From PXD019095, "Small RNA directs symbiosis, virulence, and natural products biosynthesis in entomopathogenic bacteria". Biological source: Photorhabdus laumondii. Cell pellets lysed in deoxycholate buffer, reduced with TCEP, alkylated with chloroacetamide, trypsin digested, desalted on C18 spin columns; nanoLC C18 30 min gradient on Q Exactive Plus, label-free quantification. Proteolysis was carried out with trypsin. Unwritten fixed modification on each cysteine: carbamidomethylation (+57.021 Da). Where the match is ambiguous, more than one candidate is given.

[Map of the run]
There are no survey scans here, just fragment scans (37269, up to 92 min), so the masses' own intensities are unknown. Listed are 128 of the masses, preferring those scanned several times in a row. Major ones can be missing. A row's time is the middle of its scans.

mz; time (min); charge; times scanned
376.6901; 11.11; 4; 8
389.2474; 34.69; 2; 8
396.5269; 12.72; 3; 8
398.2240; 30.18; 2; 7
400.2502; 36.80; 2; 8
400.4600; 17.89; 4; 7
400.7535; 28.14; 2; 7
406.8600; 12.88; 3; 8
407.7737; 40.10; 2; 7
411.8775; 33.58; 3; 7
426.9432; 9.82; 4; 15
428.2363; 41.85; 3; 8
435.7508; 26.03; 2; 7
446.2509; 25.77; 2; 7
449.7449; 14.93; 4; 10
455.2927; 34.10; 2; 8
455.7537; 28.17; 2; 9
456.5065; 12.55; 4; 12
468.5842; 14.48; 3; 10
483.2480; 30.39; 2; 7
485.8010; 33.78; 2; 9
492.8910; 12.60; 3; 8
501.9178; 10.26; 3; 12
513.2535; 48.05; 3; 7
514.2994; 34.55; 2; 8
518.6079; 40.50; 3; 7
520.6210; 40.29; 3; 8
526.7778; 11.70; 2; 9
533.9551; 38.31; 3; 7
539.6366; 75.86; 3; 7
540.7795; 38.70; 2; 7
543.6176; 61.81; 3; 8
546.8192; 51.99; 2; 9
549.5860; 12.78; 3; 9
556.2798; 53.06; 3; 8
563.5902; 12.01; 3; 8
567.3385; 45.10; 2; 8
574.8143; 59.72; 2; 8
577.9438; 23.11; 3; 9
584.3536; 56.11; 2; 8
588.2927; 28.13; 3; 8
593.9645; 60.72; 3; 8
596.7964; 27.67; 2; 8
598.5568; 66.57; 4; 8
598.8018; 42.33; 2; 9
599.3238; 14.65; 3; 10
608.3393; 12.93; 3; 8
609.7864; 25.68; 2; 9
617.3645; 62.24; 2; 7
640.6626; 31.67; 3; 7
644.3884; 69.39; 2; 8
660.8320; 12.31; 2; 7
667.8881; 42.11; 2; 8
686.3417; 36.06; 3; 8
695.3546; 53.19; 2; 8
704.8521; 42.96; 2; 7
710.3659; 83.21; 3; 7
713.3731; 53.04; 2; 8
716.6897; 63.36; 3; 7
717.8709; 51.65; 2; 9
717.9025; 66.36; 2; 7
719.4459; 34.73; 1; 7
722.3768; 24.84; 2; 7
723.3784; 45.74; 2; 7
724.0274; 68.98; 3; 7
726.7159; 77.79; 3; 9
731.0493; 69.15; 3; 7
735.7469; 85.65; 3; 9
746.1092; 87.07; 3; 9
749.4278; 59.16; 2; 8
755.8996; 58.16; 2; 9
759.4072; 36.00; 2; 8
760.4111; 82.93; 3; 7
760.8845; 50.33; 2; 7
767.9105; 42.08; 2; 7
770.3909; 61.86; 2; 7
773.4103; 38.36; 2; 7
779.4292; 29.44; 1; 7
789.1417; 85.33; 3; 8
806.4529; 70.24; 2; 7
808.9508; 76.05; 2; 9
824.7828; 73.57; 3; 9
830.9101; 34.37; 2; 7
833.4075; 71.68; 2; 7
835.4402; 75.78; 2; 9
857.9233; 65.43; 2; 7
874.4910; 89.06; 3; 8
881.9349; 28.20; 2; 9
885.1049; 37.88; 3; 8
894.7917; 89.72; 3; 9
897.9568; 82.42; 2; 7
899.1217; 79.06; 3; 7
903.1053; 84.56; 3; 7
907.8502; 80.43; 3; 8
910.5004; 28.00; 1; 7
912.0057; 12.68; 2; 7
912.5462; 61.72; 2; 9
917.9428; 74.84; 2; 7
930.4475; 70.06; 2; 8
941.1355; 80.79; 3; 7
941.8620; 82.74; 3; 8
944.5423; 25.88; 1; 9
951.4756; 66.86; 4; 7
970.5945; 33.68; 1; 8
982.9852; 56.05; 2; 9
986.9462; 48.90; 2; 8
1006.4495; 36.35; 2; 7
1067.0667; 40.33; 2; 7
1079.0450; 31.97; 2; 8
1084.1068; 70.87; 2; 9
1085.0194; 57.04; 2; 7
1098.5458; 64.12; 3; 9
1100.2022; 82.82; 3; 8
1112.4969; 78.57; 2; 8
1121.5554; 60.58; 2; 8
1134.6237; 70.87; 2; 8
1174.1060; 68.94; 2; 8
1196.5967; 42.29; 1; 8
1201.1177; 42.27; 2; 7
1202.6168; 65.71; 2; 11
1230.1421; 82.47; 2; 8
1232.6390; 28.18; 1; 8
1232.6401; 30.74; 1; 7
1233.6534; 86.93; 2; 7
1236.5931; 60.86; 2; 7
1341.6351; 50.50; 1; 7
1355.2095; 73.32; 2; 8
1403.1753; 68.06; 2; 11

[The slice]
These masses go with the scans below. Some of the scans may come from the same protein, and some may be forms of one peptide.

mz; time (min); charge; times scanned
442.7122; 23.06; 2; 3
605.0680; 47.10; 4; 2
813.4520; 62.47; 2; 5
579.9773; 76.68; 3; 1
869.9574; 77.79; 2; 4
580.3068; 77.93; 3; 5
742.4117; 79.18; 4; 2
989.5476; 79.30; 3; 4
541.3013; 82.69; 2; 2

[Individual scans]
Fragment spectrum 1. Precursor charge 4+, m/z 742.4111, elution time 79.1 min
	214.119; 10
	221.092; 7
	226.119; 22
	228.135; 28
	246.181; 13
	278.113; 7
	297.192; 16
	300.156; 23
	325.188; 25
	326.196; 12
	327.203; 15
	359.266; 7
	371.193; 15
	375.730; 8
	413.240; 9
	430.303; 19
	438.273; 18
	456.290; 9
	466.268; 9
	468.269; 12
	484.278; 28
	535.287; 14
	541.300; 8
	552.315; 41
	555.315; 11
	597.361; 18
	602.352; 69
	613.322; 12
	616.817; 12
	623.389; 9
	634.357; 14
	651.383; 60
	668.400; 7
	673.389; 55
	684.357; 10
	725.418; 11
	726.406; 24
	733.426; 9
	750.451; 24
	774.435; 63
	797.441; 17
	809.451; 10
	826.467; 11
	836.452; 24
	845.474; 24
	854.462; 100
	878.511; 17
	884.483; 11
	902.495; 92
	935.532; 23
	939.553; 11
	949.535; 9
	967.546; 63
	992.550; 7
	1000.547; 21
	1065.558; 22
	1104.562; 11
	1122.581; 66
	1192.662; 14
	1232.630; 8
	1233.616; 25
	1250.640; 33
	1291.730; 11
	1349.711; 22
Identified fragments: 246.181: y2 +VK | 359.266: y3 +L | 430.303: y4 +A | 602.352: y6 +GD | 673.389: y7 +A | 774.435: y8 +T | 845.474: y9 +A | 902.495: y10 +G | 1065.558: y11 +Y | 1122.581: y12 +G | 1250.640: y13 +Q | 1349.711: y14 +V | 1000.547: y21++ | 300.156: b3 +LGE | 413.240: b4 +L | 484.278: b5 +A | 597.361: b6 +L | 726.406: b7 +E | 797.441: b8 +A | 854.462: b9 +G | 967.546: b10 +I | 1192.662: b13 +PAG | 1291.730: b14 +V | 884.483: y10-H2O | 1104.562: y12-H2O | 1232.630: y13-H2O | 1233.616: y13-NH3 | 616.817: y13-H2O++ | 466.268: b5-H2O | 836.452: b9-H2O | 949.535: b10-H2O | 826.467: a9 | 939.553: a10 | 214.119: int. NV | 221.092: int. GY | 226.119: int. PAG | 228.135: int. LN | 278.113: int. GYG | 325.188: int. PAGV | 327.203: int. VLN | 371.193: int. GELA | 438.273: int. PAGVL | 552.315: int. PAGVLN | 326.196: int. PAGV 13C
Proposed peptide: LGELALEAGIPAGVLNVVQGYGATAGDALVK - 99%
Protein: 5-carboxymethyl-2-hydroxymuconate semialdehyde dehydrogenase (hpaE, A0A6L9JJ76)

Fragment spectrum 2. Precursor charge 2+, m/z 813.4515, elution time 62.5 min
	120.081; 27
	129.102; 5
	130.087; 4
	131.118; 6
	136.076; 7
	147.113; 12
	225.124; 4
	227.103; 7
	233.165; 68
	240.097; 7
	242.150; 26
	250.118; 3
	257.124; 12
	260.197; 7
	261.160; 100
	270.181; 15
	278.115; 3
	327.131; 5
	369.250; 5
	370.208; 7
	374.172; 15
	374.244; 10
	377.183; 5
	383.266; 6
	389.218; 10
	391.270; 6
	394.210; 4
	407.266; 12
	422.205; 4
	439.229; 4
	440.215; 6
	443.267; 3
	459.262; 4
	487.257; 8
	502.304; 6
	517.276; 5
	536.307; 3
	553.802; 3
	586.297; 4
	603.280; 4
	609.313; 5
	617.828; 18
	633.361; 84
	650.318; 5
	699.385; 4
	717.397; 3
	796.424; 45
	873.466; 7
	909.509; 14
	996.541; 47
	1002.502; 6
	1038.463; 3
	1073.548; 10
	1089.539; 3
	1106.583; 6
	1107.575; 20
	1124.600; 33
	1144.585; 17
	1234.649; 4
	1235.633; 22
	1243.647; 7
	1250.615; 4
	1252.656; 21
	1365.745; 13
Identified fragments: 147.113: y1 +K | 260.197: y2 +I | 407.266: y3 +F | 536.307: y4 +E | 633.361: y5 +P | 796.424: y6 +Y | 909.509: y7 +I | 996.541: y8 +S | 1124.600: y9 +Q | 1252.656: y10 +Q | 1365.745: y11 +I | 261.160: b2 +IF | 374.244: b3 +I | 502.304: b4 +Q | 717.397: b6 +QS | 129.102: y1-H2O | 130.087: y1-NH3 | 1106.583: y9-H2O | 1107.575: y9-NH3 | 553.802: y9-H2O++ | 1234.649: y10-H2O | 1235.633: y10-NH3 | 617.828: y10-H2O++ | 699.385: b6-H2O | 233.165: a2 | 227.103: int. PE | 242.150: int. IQ | 257.124: int. QQ | 370.208: int. IQQ | 374.172: int. PEF | 389.218: int. FIQ | 487.257: int. PEFI | 517.276: int. FIQQ | 120.081: F immonium | 136.076: Y immonium
Proposed peptide: IFIQQSIYPEFIK - 99%
Protein: 5-carboxymethyl-2-hydroxymuconate semialdehyde dehydrogenase (hpaE, A0A6L9JJ76)
Probable co-eluting peptide: IGVLVAAEGANEELIK, charge 2, m/z 813.46; its peaks: 270.181: b3 | 383.266: b4 | 873.466: y8 | 1002.502: y9 | 1073.548: y10 | 1144.585: y11 | 1243.647: y12

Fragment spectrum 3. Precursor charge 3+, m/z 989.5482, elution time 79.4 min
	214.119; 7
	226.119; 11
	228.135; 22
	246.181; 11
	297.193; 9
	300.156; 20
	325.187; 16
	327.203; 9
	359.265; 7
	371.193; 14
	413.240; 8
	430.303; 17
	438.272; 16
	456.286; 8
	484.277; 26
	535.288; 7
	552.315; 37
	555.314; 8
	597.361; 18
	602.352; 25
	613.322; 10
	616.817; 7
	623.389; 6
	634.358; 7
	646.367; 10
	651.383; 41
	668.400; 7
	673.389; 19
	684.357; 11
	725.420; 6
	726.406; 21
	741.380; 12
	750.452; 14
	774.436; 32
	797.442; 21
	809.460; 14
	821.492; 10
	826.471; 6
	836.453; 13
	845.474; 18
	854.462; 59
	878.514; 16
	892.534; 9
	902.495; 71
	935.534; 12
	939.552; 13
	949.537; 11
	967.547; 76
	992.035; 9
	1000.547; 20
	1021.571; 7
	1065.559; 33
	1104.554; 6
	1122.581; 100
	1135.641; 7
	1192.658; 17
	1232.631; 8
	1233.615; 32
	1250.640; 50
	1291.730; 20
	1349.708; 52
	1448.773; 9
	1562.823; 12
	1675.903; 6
Same neutral mass as scan 1, in a different charge state and at about the same time. Shared peaks include that scan's y8, y9, y10, y11, y12, y13, y14 and y21++.
Identified fragments: 246.181: y2 +VK | 359.265: y3 +L | 430.303: y4 +A | 602.352: y6 +GD | 673.389: y7 +A | 774.436: y8 +T | 845.474: y9 +A | 902.495: y10 +G | 1065.559: y11 +Y | 1122.581: y12 +G | 1250.640: y13 +Q | 1349.708: y14 +V | 1448.773: y15 +V | 1562.823: y16 +N | 1675.903: y17 +L | 1000.547: y21++ | 300.156: b3 +LGE | 413.240: b4 +L | 484.277: b5 +A | 597.361: b6 +L | 726.406: b7 +E | 797.442: b8 +A | 854.462: b9 +G | 967.547: b10 +I | 1135.641: b12 +PA | 1192.658: b13 +G | 1291.730: b14 +V | 1232.631: y13-H2O | 1233.615: y13-NH3 | 616.817: y13-H2O++ | 992.035: y21-NH3++ | 836.453: b9-H2O | 949.537: b10-H2O | 456.286: a5 | 826.471: a9 | 939.552: a10 | 214.119: int. NV | 226.119: int. PAG | 228.135: int. LN | 325.187: int. PAGV | 327.203: int. VLN | 371.193: int. GELA | 438.272: int. PAGVL | 552.315: int. PAGVLN
Proposed peptide: LGELALEAGIPAGVLNVVQGYGATAGDALVK - 99%
Protein: 5-carboxymethyl-2-hydroxymuconate semialdehyde dehydrogenase (hpaE, A0A6L9JJ76)

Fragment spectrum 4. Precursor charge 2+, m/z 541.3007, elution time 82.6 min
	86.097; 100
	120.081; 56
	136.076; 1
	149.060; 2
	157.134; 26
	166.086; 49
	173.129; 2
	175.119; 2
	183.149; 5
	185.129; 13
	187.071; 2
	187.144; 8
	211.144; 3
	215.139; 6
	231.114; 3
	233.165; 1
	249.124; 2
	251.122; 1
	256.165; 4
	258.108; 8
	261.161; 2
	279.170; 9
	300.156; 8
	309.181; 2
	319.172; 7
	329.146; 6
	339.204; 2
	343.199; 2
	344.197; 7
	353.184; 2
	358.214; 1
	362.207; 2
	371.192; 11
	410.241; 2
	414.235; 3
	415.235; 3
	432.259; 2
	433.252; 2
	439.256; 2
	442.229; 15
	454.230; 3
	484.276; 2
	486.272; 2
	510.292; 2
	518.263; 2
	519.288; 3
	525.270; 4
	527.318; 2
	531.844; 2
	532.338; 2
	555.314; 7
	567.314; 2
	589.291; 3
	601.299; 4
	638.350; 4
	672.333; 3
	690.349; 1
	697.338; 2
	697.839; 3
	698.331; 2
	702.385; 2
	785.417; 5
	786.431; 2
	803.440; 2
Identified fragments: 166.086: y1 +F | 279.170: y2 +I | 185.129: b2 +AL | 300.156: b3 +D | 371.192: b4 +A | 442.229: b5 +A | 555.314: b6 +L | 702.385: b7 +F | 261.161: y2-H2O | 362.207: y3-H2O | 353.184: b4-H2O | 785.417: b8-H2O | 157.134: a2 | 343.199: a4 | 414.235: a5 | 527.318: a6 | 187.071: int. DA | 187.144: int. TI-CO | 215.139: int. TI | 231.114: int. FT-H2O | 249.124: int. FT | 256.165: int. AAL | 258.108: int. DAA | 86.097: L/I immonium | 120.081: F immonium | 786.431: b8-H2O 13C
Proposed peptide: ALDAALFTIF - 99%
Protein: 5-carboxymethyl-2-hydroxymuconate semialdehyde dehydrogenase (hpaE, A0A6L9JJ76)

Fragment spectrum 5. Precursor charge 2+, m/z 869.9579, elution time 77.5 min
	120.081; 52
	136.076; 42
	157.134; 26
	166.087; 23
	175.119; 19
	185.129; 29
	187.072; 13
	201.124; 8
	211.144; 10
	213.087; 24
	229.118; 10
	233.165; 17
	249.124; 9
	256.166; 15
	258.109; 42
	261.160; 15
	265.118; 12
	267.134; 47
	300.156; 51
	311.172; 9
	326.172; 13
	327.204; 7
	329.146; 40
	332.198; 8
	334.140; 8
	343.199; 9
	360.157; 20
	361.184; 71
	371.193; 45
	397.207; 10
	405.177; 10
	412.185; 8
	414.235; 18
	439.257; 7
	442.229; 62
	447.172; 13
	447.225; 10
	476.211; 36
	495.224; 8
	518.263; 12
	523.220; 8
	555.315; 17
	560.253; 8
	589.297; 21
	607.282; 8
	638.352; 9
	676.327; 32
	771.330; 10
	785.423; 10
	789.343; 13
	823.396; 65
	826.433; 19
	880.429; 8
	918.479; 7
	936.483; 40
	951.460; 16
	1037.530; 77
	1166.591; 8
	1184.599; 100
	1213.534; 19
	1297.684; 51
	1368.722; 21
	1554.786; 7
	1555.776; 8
Relative to scan 4, this peptide measures about 657.31 Da heavier. Shared peaks include that scan's b2, b3, b4, b5 and b6. Shifted by that mass: that scan's y1 to 823.396 (y7 here), y2 to 936.483 (y8 here).
Identified fragments: 175.119: y1 +R | 361.184: y3 +GE | 476.211: y4 +N(deam) | 589.297: y5 +I | 676.327: y6 +S | 823.396: y7 +F | 936.483: y8 +I | 1037.530: y9 +T | 1184.599: y10 +F | 1297.684: y11 +L | 1368.722: y12 +A | 1554.786: y14 +DA | 185.129: b2 +AL | 300.156: b3 +D | 371.193: b4 +A | 442.229: b5 +A | 555.315: b6 +L | 918.479: y8-H2O | 1166.591: y10-H2O | 785.423: b8-H2O | 157.134: a2 | 343.199: a4 | 414.235: a5 | 187.072: int. DA | 201.124: int. SI | 229.118: int. LD | 233.165: int. LF-CO | 249.124: int. FT | 256.166: int. AAL | 258.109: int. DAA | 261.160: int. LF | 332.198: int. ALF | 120.081: F immonium | 1555.776: y14 13C
Proposed peptide: ALDAALFTIFSIN(deam)GER - 99%
Protein: 5-carboxymethyl-2-hydroxymuconate semialdehyde dehydrogenase (hpaE, A0A6L9JJ76)

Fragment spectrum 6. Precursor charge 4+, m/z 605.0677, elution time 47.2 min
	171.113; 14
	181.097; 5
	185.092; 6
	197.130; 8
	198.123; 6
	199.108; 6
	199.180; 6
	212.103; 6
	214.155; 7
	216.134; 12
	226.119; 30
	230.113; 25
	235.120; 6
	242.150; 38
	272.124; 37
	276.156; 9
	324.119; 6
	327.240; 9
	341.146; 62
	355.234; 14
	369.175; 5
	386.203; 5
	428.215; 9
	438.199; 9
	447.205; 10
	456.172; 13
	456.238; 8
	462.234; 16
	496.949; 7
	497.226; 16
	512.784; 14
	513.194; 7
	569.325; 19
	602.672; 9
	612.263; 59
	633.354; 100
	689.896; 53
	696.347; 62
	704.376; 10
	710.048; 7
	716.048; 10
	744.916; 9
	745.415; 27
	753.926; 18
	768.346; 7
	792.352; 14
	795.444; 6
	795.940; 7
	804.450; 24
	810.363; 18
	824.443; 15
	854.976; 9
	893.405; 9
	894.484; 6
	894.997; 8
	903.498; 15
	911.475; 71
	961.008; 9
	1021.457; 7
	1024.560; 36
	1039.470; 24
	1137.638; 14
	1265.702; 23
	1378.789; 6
Identified fragments: 276.156: y2 +EK | 462.234: y3 +W | 696.347: y5 +PH | 824.443: y6 +K | 911.475: y7 +S | 456.238: y7++ | 1024.560: y8 +I | 512.784: y8++ | 1137.638: y9 +L | 569.325: y9++ | 1265.702: y11 +GA | 633.354: y11++ | 1378.789: y12 +I | 689.896: y12++ | 753.926: y13++ +Q | 804.450: y14++ +T | 854.976: y15++ +T | 903.498: y16++ +P | 602.672: y16+++ | 961.008: y17++ +D | 716.048: y19+++ +PQ | 272.124: b3 +VGD | 369.175: b4 +P | 612.263: b6 +QD | 810.363: b8 +PT | 1039.470: b10 +TQ | 744.916: y13-H2O++ | 745.415: y13-NH3++ | 795.444: y14-H2O++ | 795.940: y14-NH3++ | 792.352: b8-H2O | 893.405: b9-H2O | 1021.457: b10-H2O | 171.113: int. IG | 181.097: int. PT-H2O | 198.123: int. PQ-CO | 199.108: int. PT | 212.103: int. TQ-H2O | 214.155: int. QI-CO | 216.134: int. SK | 226.119: int. PQ | 230.113: int. TQ | 235.120: int. PH | 242.150: int. QI | 341.146: int. DPQ | 355.234: int. IGAL | 428.215: int. PTTQ | 438.199: int. PQDP | 456.172: int. DPQD
Proposed peptide: VGDPQDPTTQIGALISKPHWEK - 99%
Protein: 5-carboxymethyl-2-hydroxymuconate semialdehyde dehydrogenase (hpaE, A0A6L9JJ76)

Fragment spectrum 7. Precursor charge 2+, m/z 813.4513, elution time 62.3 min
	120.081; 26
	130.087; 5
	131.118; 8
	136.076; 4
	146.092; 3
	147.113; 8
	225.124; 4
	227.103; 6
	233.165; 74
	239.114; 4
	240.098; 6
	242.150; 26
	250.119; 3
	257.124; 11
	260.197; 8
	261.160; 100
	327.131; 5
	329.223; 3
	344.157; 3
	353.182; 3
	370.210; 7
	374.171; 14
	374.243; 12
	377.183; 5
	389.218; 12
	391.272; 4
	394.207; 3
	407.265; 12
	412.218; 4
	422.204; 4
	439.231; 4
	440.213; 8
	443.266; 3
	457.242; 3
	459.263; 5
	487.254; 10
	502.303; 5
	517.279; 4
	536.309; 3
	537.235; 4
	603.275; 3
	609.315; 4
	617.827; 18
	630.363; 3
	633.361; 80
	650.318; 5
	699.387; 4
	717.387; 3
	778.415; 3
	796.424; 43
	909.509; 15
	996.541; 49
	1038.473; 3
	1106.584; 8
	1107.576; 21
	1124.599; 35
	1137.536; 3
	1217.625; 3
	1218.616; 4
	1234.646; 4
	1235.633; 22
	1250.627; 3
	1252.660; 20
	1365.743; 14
The same precursor as scan 2 and at about the same time. Shared peaks include that scan's y4, y5, y6, y7, y8, y9, y10 and y11.
Identified fragments: 147.113: y1 +K | 260.197: y2 +I | 407.265: y3 +F | 536.309: y4 +E | 633.361: y5 +P | 796.424: y6 +Y | 909.509: y7 +I | 996.541: y8 +S | 1124.599: y9 +Q | 1252.660: y10 +Q | 1365.743: y11 +I | 261.160: b2 +IF | 374.243: b3 +I | 502.303: b4 +Q | 630.363: b5 +Q | 717.387: b6 +S | 130.087: y1-NH3 | 778.415: y6-H2O | 1106.584: y9-H2O | 1107.576: y9-NH3 | 1234.646: y10-H2O | 1235.633: y10-NH3 | 617.827: y10-H2O++ | 699.387: b6-H2O | 233.165: a2 | 227.103: int. PE | 242.150: int. IQ | 257.124: int. QQ | 344.157: int. QQS | 370.210: int. IQQ | 374.171: int. PEF | 389.218: int. FIQ | 457.242: int. IQQS | 487.254: int. PEFI | 517.279: int. FIQQ | 537.235: int. YPEF | 120.081: F immonium | 136.076: Y immonium
Proposed peptide: IFIQQSIYPEFIK - 99%
Protein: 5-carboxymethyl-2-hydroxymuconate semialdehyde dehydrogenase (hpaE, A0A6L9JJ76)

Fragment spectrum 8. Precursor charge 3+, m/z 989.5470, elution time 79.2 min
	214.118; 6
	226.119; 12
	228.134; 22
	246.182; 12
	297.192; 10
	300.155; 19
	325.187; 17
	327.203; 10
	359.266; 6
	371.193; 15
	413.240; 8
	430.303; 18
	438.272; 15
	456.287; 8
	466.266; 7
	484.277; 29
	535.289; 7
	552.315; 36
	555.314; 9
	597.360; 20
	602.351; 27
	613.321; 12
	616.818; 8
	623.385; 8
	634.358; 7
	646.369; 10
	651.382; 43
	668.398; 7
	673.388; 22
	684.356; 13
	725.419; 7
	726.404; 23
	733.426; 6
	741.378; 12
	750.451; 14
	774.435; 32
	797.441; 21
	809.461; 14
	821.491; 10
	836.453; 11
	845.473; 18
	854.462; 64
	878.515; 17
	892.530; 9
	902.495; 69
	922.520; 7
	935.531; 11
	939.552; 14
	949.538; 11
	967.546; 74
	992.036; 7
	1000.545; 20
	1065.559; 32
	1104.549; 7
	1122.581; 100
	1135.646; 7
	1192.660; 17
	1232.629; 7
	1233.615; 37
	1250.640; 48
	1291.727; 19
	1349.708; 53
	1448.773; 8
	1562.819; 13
The same precursor as scan 3 and at about the same time. Shared peaks include scan 3's y10, y11, y12, y13, y14, y15, y16 and y21++.
Identified fragments: 246.182: y2 +VK | 359.266: y3 +L | 430.303: y4 +A | 602.351: y6 +GD | 673.388: y7 +A | 774.435: y8 +T | 845.473: y9 +A | 902.495: y10 +G | 1065.559: y11 +Y | 1122.581: y12 +G | 1250.640: y13 +Q | 1349.708: y14 +V | 1448.773: y15 +V | 1562.819: y16 +N | 1000.545: y21++ | 300.155: b3 +LGE | 413.240: b4 +L | 484.277: b5 +A | 597.360: b6 +L | 726.404: b7 +E | 797.441: b8 +A | 854.462: b9 +G | 967.546: b10 +I | 1135.646: b12 +PA | 1192.660: b13 +G | 1291.727: b14 +V | 1232.629: y13-H2O | 1233.615: y13-NH3 | 616.818: y13-H2O++ | 992.036: y21-NH3++ | 466.266: b5-H2O | 836.453: b9-H2O | 949.538: b10-H2O | 456.287: a5 | 939.552: a10 | 214.118: int. NV | 226.119: int. PAG | 228.134: int. LN | 325.187: int. PAGV | 327.203: int. VLN | 371.193: int. GELA | 438.272: int. PAGVL | 552.315: int. PAGVLN
Proposed peptide: LGELALEAGIPAGVLNVVQGYGATAGDALVK - 99%
Protein: 5-carboxymethyl-2-hydroxymuconate semialdehyde dehydrogenase (hpaE, A0A6L9JJ76)

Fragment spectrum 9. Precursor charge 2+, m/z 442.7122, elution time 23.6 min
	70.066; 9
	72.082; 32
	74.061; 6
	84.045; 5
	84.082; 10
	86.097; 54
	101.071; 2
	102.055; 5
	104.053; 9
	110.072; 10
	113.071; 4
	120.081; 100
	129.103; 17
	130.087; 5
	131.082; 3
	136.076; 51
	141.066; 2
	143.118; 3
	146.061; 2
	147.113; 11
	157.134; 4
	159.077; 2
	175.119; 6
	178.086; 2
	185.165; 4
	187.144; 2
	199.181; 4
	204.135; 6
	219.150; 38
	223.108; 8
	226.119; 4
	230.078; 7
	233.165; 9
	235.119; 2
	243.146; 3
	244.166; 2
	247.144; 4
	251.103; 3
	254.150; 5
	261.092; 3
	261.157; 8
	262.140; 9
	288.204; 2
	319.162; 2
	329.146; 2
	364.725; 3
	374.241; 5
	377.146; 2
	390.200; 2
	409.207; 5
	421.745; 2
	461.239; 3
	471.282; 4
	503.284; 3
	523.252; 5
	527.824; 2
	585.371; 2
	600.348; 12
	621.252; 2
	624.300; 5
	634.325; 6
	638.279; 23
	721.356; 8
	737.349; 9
Identified fragments: 147.113: y1 +K | 204.135: y2 +G | 261.157: y3 +G | 374.241: y4 +L | 503.284: y5 +E | 634.325: y6 +M | 721.356: y7 +S | 251.103: b2 +YS | 129.103: y1-H2O | 130.087: y1-NH3 | 243.146: y3-H2O | 223.108: a2 | 84.045: E-H2O immonium | 84.082: K-NH3 immonium | 86.097: L/I immonium | 102.055: E immonium | 104.053: M immonium | 136.076: Y immonium
Proposed peptide: YSMELGGK - 98%
Protein: 5-carboxymethyl-2-hydroxymuconate semialdehyde dehydrogenase (hpaE, A0A6L9JJ76)
Probable co-eluting peptide: FVDNFDK, charge 2, m/z 442.71; its peaks: 247.144: b2 | 262.140: y2 | 409.207: y3 | 523.252: y4 | 638.279: y5 | 737.349: y6

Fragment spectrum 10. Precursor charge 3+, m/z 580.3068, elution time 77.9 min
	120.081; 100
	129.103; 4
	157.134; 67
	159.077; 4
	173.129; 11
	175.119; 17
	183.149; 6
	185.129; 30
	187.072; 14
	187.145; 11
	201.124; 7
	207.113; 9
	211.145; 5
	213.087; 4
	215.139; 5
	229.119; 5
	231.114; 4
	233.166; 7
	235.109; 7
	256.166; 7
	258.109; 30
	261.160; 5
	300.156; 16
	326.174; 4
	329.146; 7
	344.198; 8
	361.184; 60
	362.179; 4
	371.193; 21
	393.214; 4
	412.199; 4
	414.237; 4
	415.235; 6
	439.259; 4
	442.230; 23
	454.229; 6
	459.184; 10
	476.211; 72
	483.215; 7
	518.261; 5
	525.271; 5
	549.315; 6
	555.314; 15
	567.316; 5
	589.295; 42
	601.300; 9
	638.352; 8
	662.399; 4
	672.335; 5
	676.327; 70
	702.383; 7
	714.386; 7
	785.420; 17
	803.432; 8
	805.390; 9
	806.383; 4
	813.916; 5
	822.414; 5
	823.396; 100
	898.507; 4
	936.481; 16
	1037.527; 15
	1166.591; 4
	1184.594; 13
Same neutral mass as scan 5, at another charge and at about the same time. Recurring here: that scan's y3, y4, y5, y6, y7, y8, y9 and y10.
Identified fragments: 175.119: y1 +R | 361.184: y3 +GE | 476.211: y4 +N(deam) | 589.295: y5 +I | 676.327: y6 +S | 823.396: y7 +F | 412.199: y7++ | 936.481: y8 +I | 1037.527: y9 +T | 1184.594: y10 +F | 185.129: b2 +AL | 300.156: b3 +D | 371.193: b4 +A | 442.230: b5 +A | 555.314: b6 +L | 702.383: b7 +F | 803.432: b8 +T | 459.184: y4-NH3 | 805.390: y7-H2O | 1166.591: y10-H2O | 785.420: b8-H2O | 898.507: b9-H2O | 157.134: a2 | 414.237: a5 | 159.077: int. DA-CO | 173.129: int. SI-CO | 187.072: int. DA | 187.145: int. TI-CO | 201.124: int. SI | 207.113: int. FS-CO | 215.139: int. TI | 229.119: int. LD | 233.166: int. LF-CO | 235.109: int. FS | 256.166: int. AAL | 258.109: int. DAA | 261.160: int. LF | 120.081: F immonium | 806.383: y7-H2O 13C
Proposed peptide: ALDAALFTIFSIN(deam)GER - 99%
Protein: 5-carboxymethyl-2-hydroxymuconate semialdehyde dehydrogenase (hpaE, A0A6L9JJ76)

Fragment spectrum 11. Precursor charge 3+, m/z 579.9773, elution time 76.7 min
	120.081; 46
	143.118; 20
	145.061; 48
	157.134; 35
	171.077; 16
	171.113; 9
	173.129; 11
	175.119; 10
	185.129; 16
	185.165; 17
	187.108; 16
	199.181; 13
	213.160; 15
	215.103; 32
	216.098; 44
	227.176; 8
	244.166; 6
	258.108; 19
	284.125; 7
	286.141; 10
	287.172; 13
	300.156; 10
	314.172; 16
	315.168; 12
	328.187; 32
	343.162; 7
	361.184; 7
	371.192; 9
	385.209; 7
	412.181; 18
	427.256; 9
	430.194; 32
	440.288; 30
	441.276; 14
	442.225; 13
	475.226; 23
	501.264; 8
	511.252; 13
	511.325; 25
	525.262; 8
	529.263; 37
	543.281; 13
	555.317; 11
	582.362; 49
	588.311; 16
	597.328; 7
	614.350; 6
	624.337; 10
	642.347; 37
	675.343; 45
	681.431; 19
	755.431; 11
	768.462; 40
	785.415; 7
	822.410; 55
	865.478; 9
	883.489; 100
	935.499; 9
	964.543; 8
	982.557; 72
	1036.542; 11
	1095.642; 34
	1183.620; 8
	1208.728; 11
Compared with scan 10, this peptide measures about 0.99 Da lighter. Recurring here: that scan's b2, b3, b4, b6, y1 and y3. Shifted by that mass: scan 10's y4 to 475.226, y5 to 588.311, y6 to 675.343, y7 to 822.410, y8 to 935.499.
Identified fragments: 175.119: y1 +R | 361.184: y3 +GE | 475.226: y4 +N | 588.311: y5 +I | 675.343: y6 +S | 822.410: y7 +F | 935.499: y8 +I | 1036.542: y9 +T | 1183.620: y10 +F | 185.129: b2 +AL | 300.156: b3 +D | 371.192: b4 +A | 555.317: b6 +AL | 785.415: b8-H2O | 157.134: a2 | 258.108: int. DAA | 315.168: int. SIN | 120.081: F immonium
Proposed peptide: ALDAALFTIFSINGER - 99%
Protein: 5-carboxymethyl-2-hydroxymuconate semialdehyde dehydrogenase (hpaE, A0A6L9JJ76)

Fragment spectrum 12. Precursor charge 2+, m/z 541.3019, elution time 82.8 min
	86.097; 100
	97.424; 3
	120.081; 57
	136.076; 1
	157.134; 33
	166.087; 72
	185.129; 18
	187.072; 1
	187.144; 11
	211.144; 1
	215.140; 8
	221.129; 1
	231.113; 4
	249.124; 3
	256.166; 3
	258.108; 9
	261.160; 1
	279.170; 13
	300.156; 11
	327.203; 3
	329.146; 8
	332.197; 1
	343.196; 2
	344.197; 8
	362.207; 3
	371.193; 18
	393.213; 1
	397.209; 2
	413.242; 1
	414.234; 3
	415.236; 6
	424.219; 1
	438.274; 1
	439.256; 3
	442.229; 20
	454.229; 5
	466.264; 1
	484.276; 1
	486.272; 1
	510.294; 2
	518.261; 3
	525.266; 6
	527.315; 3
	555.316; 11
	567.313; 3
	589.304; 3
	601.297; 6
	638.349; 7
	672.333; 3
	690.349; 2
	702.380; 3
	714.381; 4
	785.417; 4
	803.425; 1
Same precursor as scan 4 and at about the same time. Shared peaks include scan 4's b2, b3, b4, b5, b6, b7, y1 and y2.
Identified fragments: 166.087: y1 +F | 279.170: y2 +I | 185.129: b2 +AL | 300.156: b3 +D | 371.193: b4 +A | 442.229: b5 +A | 555.316: b6 +L | 702.380: b7 +F | 803.425: b8 +T | 261.160: y2-H2O | 362.207: y3-H2O | 424.219: b5-H2O | 785.417: b8-H2O | 157.134: a2 | 343.196: a4 | 414.234: a5 | 527.315: a6 | 187.072: int. DA | 187.144: int. TI-CO | 215.140: int. TI | 221.129: int. FT-CO | 231.113: int. FT-H2O | 249.124: int. FT | 256.166: int. AAL | 258.108: int. DAA | 332.197: int. ALF | 86.097: L/I immonium | 120.081: F immonium
Proposed peptide: ALDAALFTIF - 99%
Protein: 5-carboxymethyl-2-hydroxymuconate semialdehyde dehydrogenase (hpaE, A0A6L9JJ76)

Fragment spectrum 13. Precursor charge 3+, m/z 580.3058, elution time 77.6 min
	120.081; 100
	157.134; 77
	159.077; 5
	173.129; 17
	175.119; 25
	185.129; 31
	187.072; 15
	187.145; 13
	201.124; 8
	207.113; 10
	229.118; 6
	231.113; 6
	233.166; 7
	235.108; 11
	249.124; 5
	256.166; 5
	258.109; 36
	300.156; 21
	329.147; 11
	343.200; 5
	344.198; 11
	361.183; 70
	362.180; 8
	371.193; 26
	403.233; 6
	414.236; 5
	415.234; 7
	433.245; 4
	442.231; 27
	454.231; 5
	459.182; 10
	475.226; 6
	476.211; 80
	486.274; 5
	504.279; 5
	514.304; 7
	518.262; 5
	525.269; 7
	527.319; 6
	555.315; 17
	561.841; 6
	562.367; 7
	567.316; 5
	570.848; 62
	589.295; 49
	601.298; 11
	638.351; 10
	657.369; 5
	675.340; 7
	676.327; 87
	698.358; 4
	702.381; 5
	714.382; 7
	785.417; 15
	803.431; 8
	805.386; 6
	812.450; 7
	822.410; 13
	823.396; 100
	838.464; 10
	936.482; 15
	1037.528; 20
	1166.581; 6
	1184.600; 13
The same precursor as scan 10 and at about the same time. Recurring here: that scan's y3, y4, y5, y6, y7, y8, y9 and y10.
Identified fragments: 175.119: y1 +R | 361.183: y3 +GE | 476.211: y4 +N(deam) | 589.295: y5 +I | 676.327: y6 +S | 823.396: y7 +F | 936.482: y8 +I | 1037.528: y9 +T | 1184.600: y10 +F | 185.129: b2 +AL | 300.156: b3 +D | 371.193: b4 +A | 442.231: b5 +A | 555.315: b6 +L | 702.381: b7 +F | 803.431: b8 +T | 459.182: y4-NH3 | 805.386: y7-H2O | 1166.581: y10-H2O | 785.417: b8-H2O | 157.134: a2 | 343.200: a4 | 414.236: a5 | 527.319: a6 | 159.077: int. DA-CO | 173.129: int. SI-CO | 187.072: int. DA | 201.124: int. SI | 207.113: int. FS-CO | 229.118: int. LD | 231.113: int. FT-H2O | 235.108: int. FS | 249.124: int. FT | 256.166: int. AAL | 258.109: int. DAA | 403.233: int. AALF | 433.245: int. ALFT | 120.081: F immonium | 362.180: y3 13C
Proposed peptide: ALDAALFTIFSIN(deam)GER - 99%
Protein: 5-carboxymethyl-2-hydroxymuconate semialdehyde dehydrogenase (hpaE, A0A6L9JJ76)

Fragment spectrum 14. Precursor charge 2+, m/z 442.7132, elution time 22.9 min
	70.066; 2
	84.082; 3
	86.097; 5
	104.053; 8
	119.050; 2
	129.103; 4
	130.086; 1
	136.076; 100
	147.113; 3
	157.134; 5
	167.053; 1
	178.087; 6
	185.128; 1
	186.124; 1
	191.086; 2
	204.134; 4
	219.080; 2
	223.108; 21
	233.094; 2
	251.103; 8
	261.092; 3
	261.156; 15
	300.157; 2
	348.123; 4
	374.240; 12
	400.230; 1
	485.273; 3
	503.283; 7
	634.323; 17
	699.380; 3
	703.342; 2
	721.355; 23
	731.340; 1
Same precursor as scan 9. Shared peaks include that scan's b2, y1, y2, y3, y4, y5, y6 and y7.
Identified fragments: 147.113: y1 +K | 204.134: y2 +G | 261.156: y3 +G | 374.240: y4 +L | 503.283: y5 +E | 634.323: y6 +M | 721.355: y7 +S | 251.103: b2 +YS | 129.103: y1-H2O | 130.086: y1-NH3 | 186.124: y2-H2O | 485.273: y5-H2O | 703.342: y7-H2O | 233.094: b2-H2O | 223.108: a2 | 191.086: int. SM-CO | 219.080: int. SM | 261.092: int. ME | 300.157: int. ELG | 348.123: int. SME | 84.082: K-NH3 immonium | 86.097: L/I immonium | 104.053: M immonium | 136.076: Y immonium
Proposed peptide: YSMELGGK - 99%
Protein: 5-carboxymethyl-2-hydroxymuconate semialdehyde dehydrogenase (hpaE, A0A6L9JJ76)

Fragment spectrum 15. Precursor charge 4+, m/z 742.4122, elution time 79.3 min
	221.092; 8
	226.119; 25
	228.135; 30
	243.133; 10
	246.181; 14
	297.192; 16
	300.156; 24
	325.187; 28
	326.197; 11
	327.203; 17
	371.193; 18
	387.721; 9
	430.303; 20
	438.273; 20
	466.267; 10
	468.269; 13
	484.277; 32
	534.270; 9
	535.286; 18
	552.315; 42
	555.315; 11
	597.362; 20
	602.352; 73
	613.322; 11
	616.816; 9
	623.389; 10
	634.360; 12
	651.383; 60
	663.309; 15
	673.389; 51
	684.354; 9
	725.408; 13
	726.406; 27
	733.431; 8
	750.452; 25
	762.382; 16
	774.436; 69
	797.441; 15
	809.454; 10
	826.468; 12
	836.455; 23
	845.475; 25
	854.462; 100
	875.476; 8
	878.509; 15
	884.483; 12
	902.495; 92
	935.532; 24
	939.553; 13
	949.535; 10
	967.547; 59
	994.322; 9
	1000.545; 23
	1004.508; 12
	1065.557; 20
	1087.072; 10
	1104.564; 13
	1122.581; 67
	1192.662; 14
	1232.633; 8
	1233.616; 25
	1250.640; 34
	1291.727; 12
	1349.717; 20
Same neutral mass as scan 8, at another charge and at about the same time. Recurring here: scan 8's y8, y9, y10, y11, y12, y13, y14 and y21++.
Identified fragments: 246.181: y2 +VK | 430.303: y4 +AL | 602.352: y6 +GD | 673.389: y7 +A | 774.436: y8 +T | 387.721: y8++ | 845.475: y9 +A | 902.495: y10 +G | 1065.557: y11 +Y | 1122.581: y12 +G | 1250.640: y13 +Q | 1349.717: y14 +V | 1000.545: y21++ | 300.156: b3 +LGE | 484.277: b5 +LA | 597.362: b6 +L | 726.406: b7 +E | 797.441: b8 +A | 854.462: b9 +G | 967.547: b10 +I | 1192.662: b13 +PAG | 1291.727: b14 +V | 884.483: y10-H2O | 1104.564: y12-H2O | 1232.633: y13-H2O | 1233.616: y13-NH3 | 616.816: y13-H2O++ | 466.267: b5-H2O | 836.455: b9-H2O | 949.535: b10-H2O | 826.468: a9 | 939.553: a10 | 221.092: int. GY | 226.119: int. PAG | 228.135: int. LN | 243.133: int. EL | 325.187: int. PAGV | 327.203: int. VLN | 371.193: int. GELA | 438.273: int. PAGVL | 552.315: int. PAGVLN
Proposed peptide: LGELALEAGIPAGVLNVVQGYGATAGDALVK - 99%
Protein: 5-carboxymethyl-2-hydroxymuconate semialdehyde dehydrogenase (hpaE, A0A6L9JJ76)
Probable co-eluting peptide: CDMVDDEELLELVEMEVR, charge 3, m/z 742.00; its peaks: 534.270: y4 | 663.309: y5 | 762.382: y6 | 875.476: y7 | 994.322: b8 | 1004.508: y8

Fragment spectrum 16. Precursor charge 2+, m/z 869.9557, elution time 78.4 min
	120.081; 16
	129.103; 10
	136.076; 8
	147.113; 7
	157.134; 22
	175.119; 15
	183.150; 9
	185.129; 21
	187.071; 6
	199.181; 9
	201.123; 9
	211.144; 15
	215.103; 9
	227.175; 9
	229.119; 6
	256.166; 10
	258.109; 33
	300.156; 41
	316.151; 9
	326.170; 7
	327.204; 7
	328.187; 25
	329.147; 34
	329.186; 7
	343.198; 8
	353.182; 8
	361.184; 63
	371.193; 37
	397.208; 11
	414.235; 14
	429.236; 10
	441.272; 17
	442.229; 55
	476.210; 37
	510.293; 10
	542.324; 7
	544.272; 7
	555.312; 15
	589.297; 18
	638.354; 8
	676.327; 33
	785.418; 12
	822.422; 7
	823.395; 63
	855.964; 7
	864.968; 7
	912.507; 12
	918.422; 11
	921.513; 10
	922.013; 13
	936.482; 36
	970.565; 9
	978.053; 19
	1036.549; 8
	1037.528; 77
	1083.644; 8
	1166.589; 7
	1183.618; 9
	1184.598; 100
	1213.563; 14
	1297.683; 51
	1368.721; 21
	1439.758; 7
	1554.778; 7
The same neutral mass as scan 13, at another charge. The peaks in common include scan 13's y3, y4, y5, y6, y7, y8, y9 and y10.
Identified fragments: 175.119: y1 +R | 361.184: y3 +GE | 476.210: y4 +N(deam) | 589.297: y5 +I | 676.327: y6 +S | 823.395: y7 +F | 936.482: y8 +I | 1037.528: y9 +T | 1184.598: y10 +F | 1297.683: y11 +L | 1368.721: y12 +A | 1439.758: y13 +A | 1554.778: y14 +D | 185.129: b2 +AL | 300.156: b3 +D | 371.193: b4 +A | 442.229: b5 +A | 555.312: b6 +L | 1166.589: y10-H2O | 353.182: b4-H2O | 785.418: b8-H2O | 157.134: a2 | 343.198: a4 | 414.235: a5 | 187.071: int. DA | 201.123: int. SI | 229.119: int. LD | 256.166: int. AAL | 258.109: int. DAA | 316.151: int. SIN(deam) | 120.081: F immonium
Proposed peptide: ALDAALFTIFSIN(deam)GER - 99%
Protein: 5-carboxymethyl-2-hydroxymuconate semialdehyde dehydrogenase (hpaE, A0A6L9JJ76)

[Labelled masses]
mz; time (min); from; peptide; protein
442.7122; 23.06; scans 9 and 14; YSMELGGK; hpaE
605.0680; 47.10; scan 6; VGDPQDPTTQIGALISKPHWEK; hpaE
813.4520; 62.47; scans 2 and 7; IFIQQSIYPEFIK; hpaE
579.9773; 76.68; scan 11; ALDAALFTIFSINGER; hpaE
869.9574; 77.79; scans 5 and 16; ALDAALFTIFSIN(deam)GER; hpaE
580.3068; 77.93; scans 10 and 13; ALDAALFTIFSIN(deam)GER; hpaE
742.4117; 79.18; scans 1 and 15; LGELALEAGIPAGVLNVVQGYGATAGDALVK; hpaE
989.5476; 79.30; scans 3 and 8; LGELALEAGIPAGVLNVVQGYGATAGDALVK; hpaE
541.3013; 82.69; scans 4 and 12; ALDAALFTIF; hpaE

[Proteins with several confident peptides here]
- Scans 1, 2, 3, 4, 5, 6, 7, 8, 9, 10, 11, 12, 13, 14, 15 and 16: 6 peptides of 5-carboxymethyl-2-hydroxymuconate semialdehyde dehydrogenase (hpaE, A0A6L9JJ76). These scans cover residues 183-213, 241-248, 262-277, 284-296 and 307-328 of its 488 residues.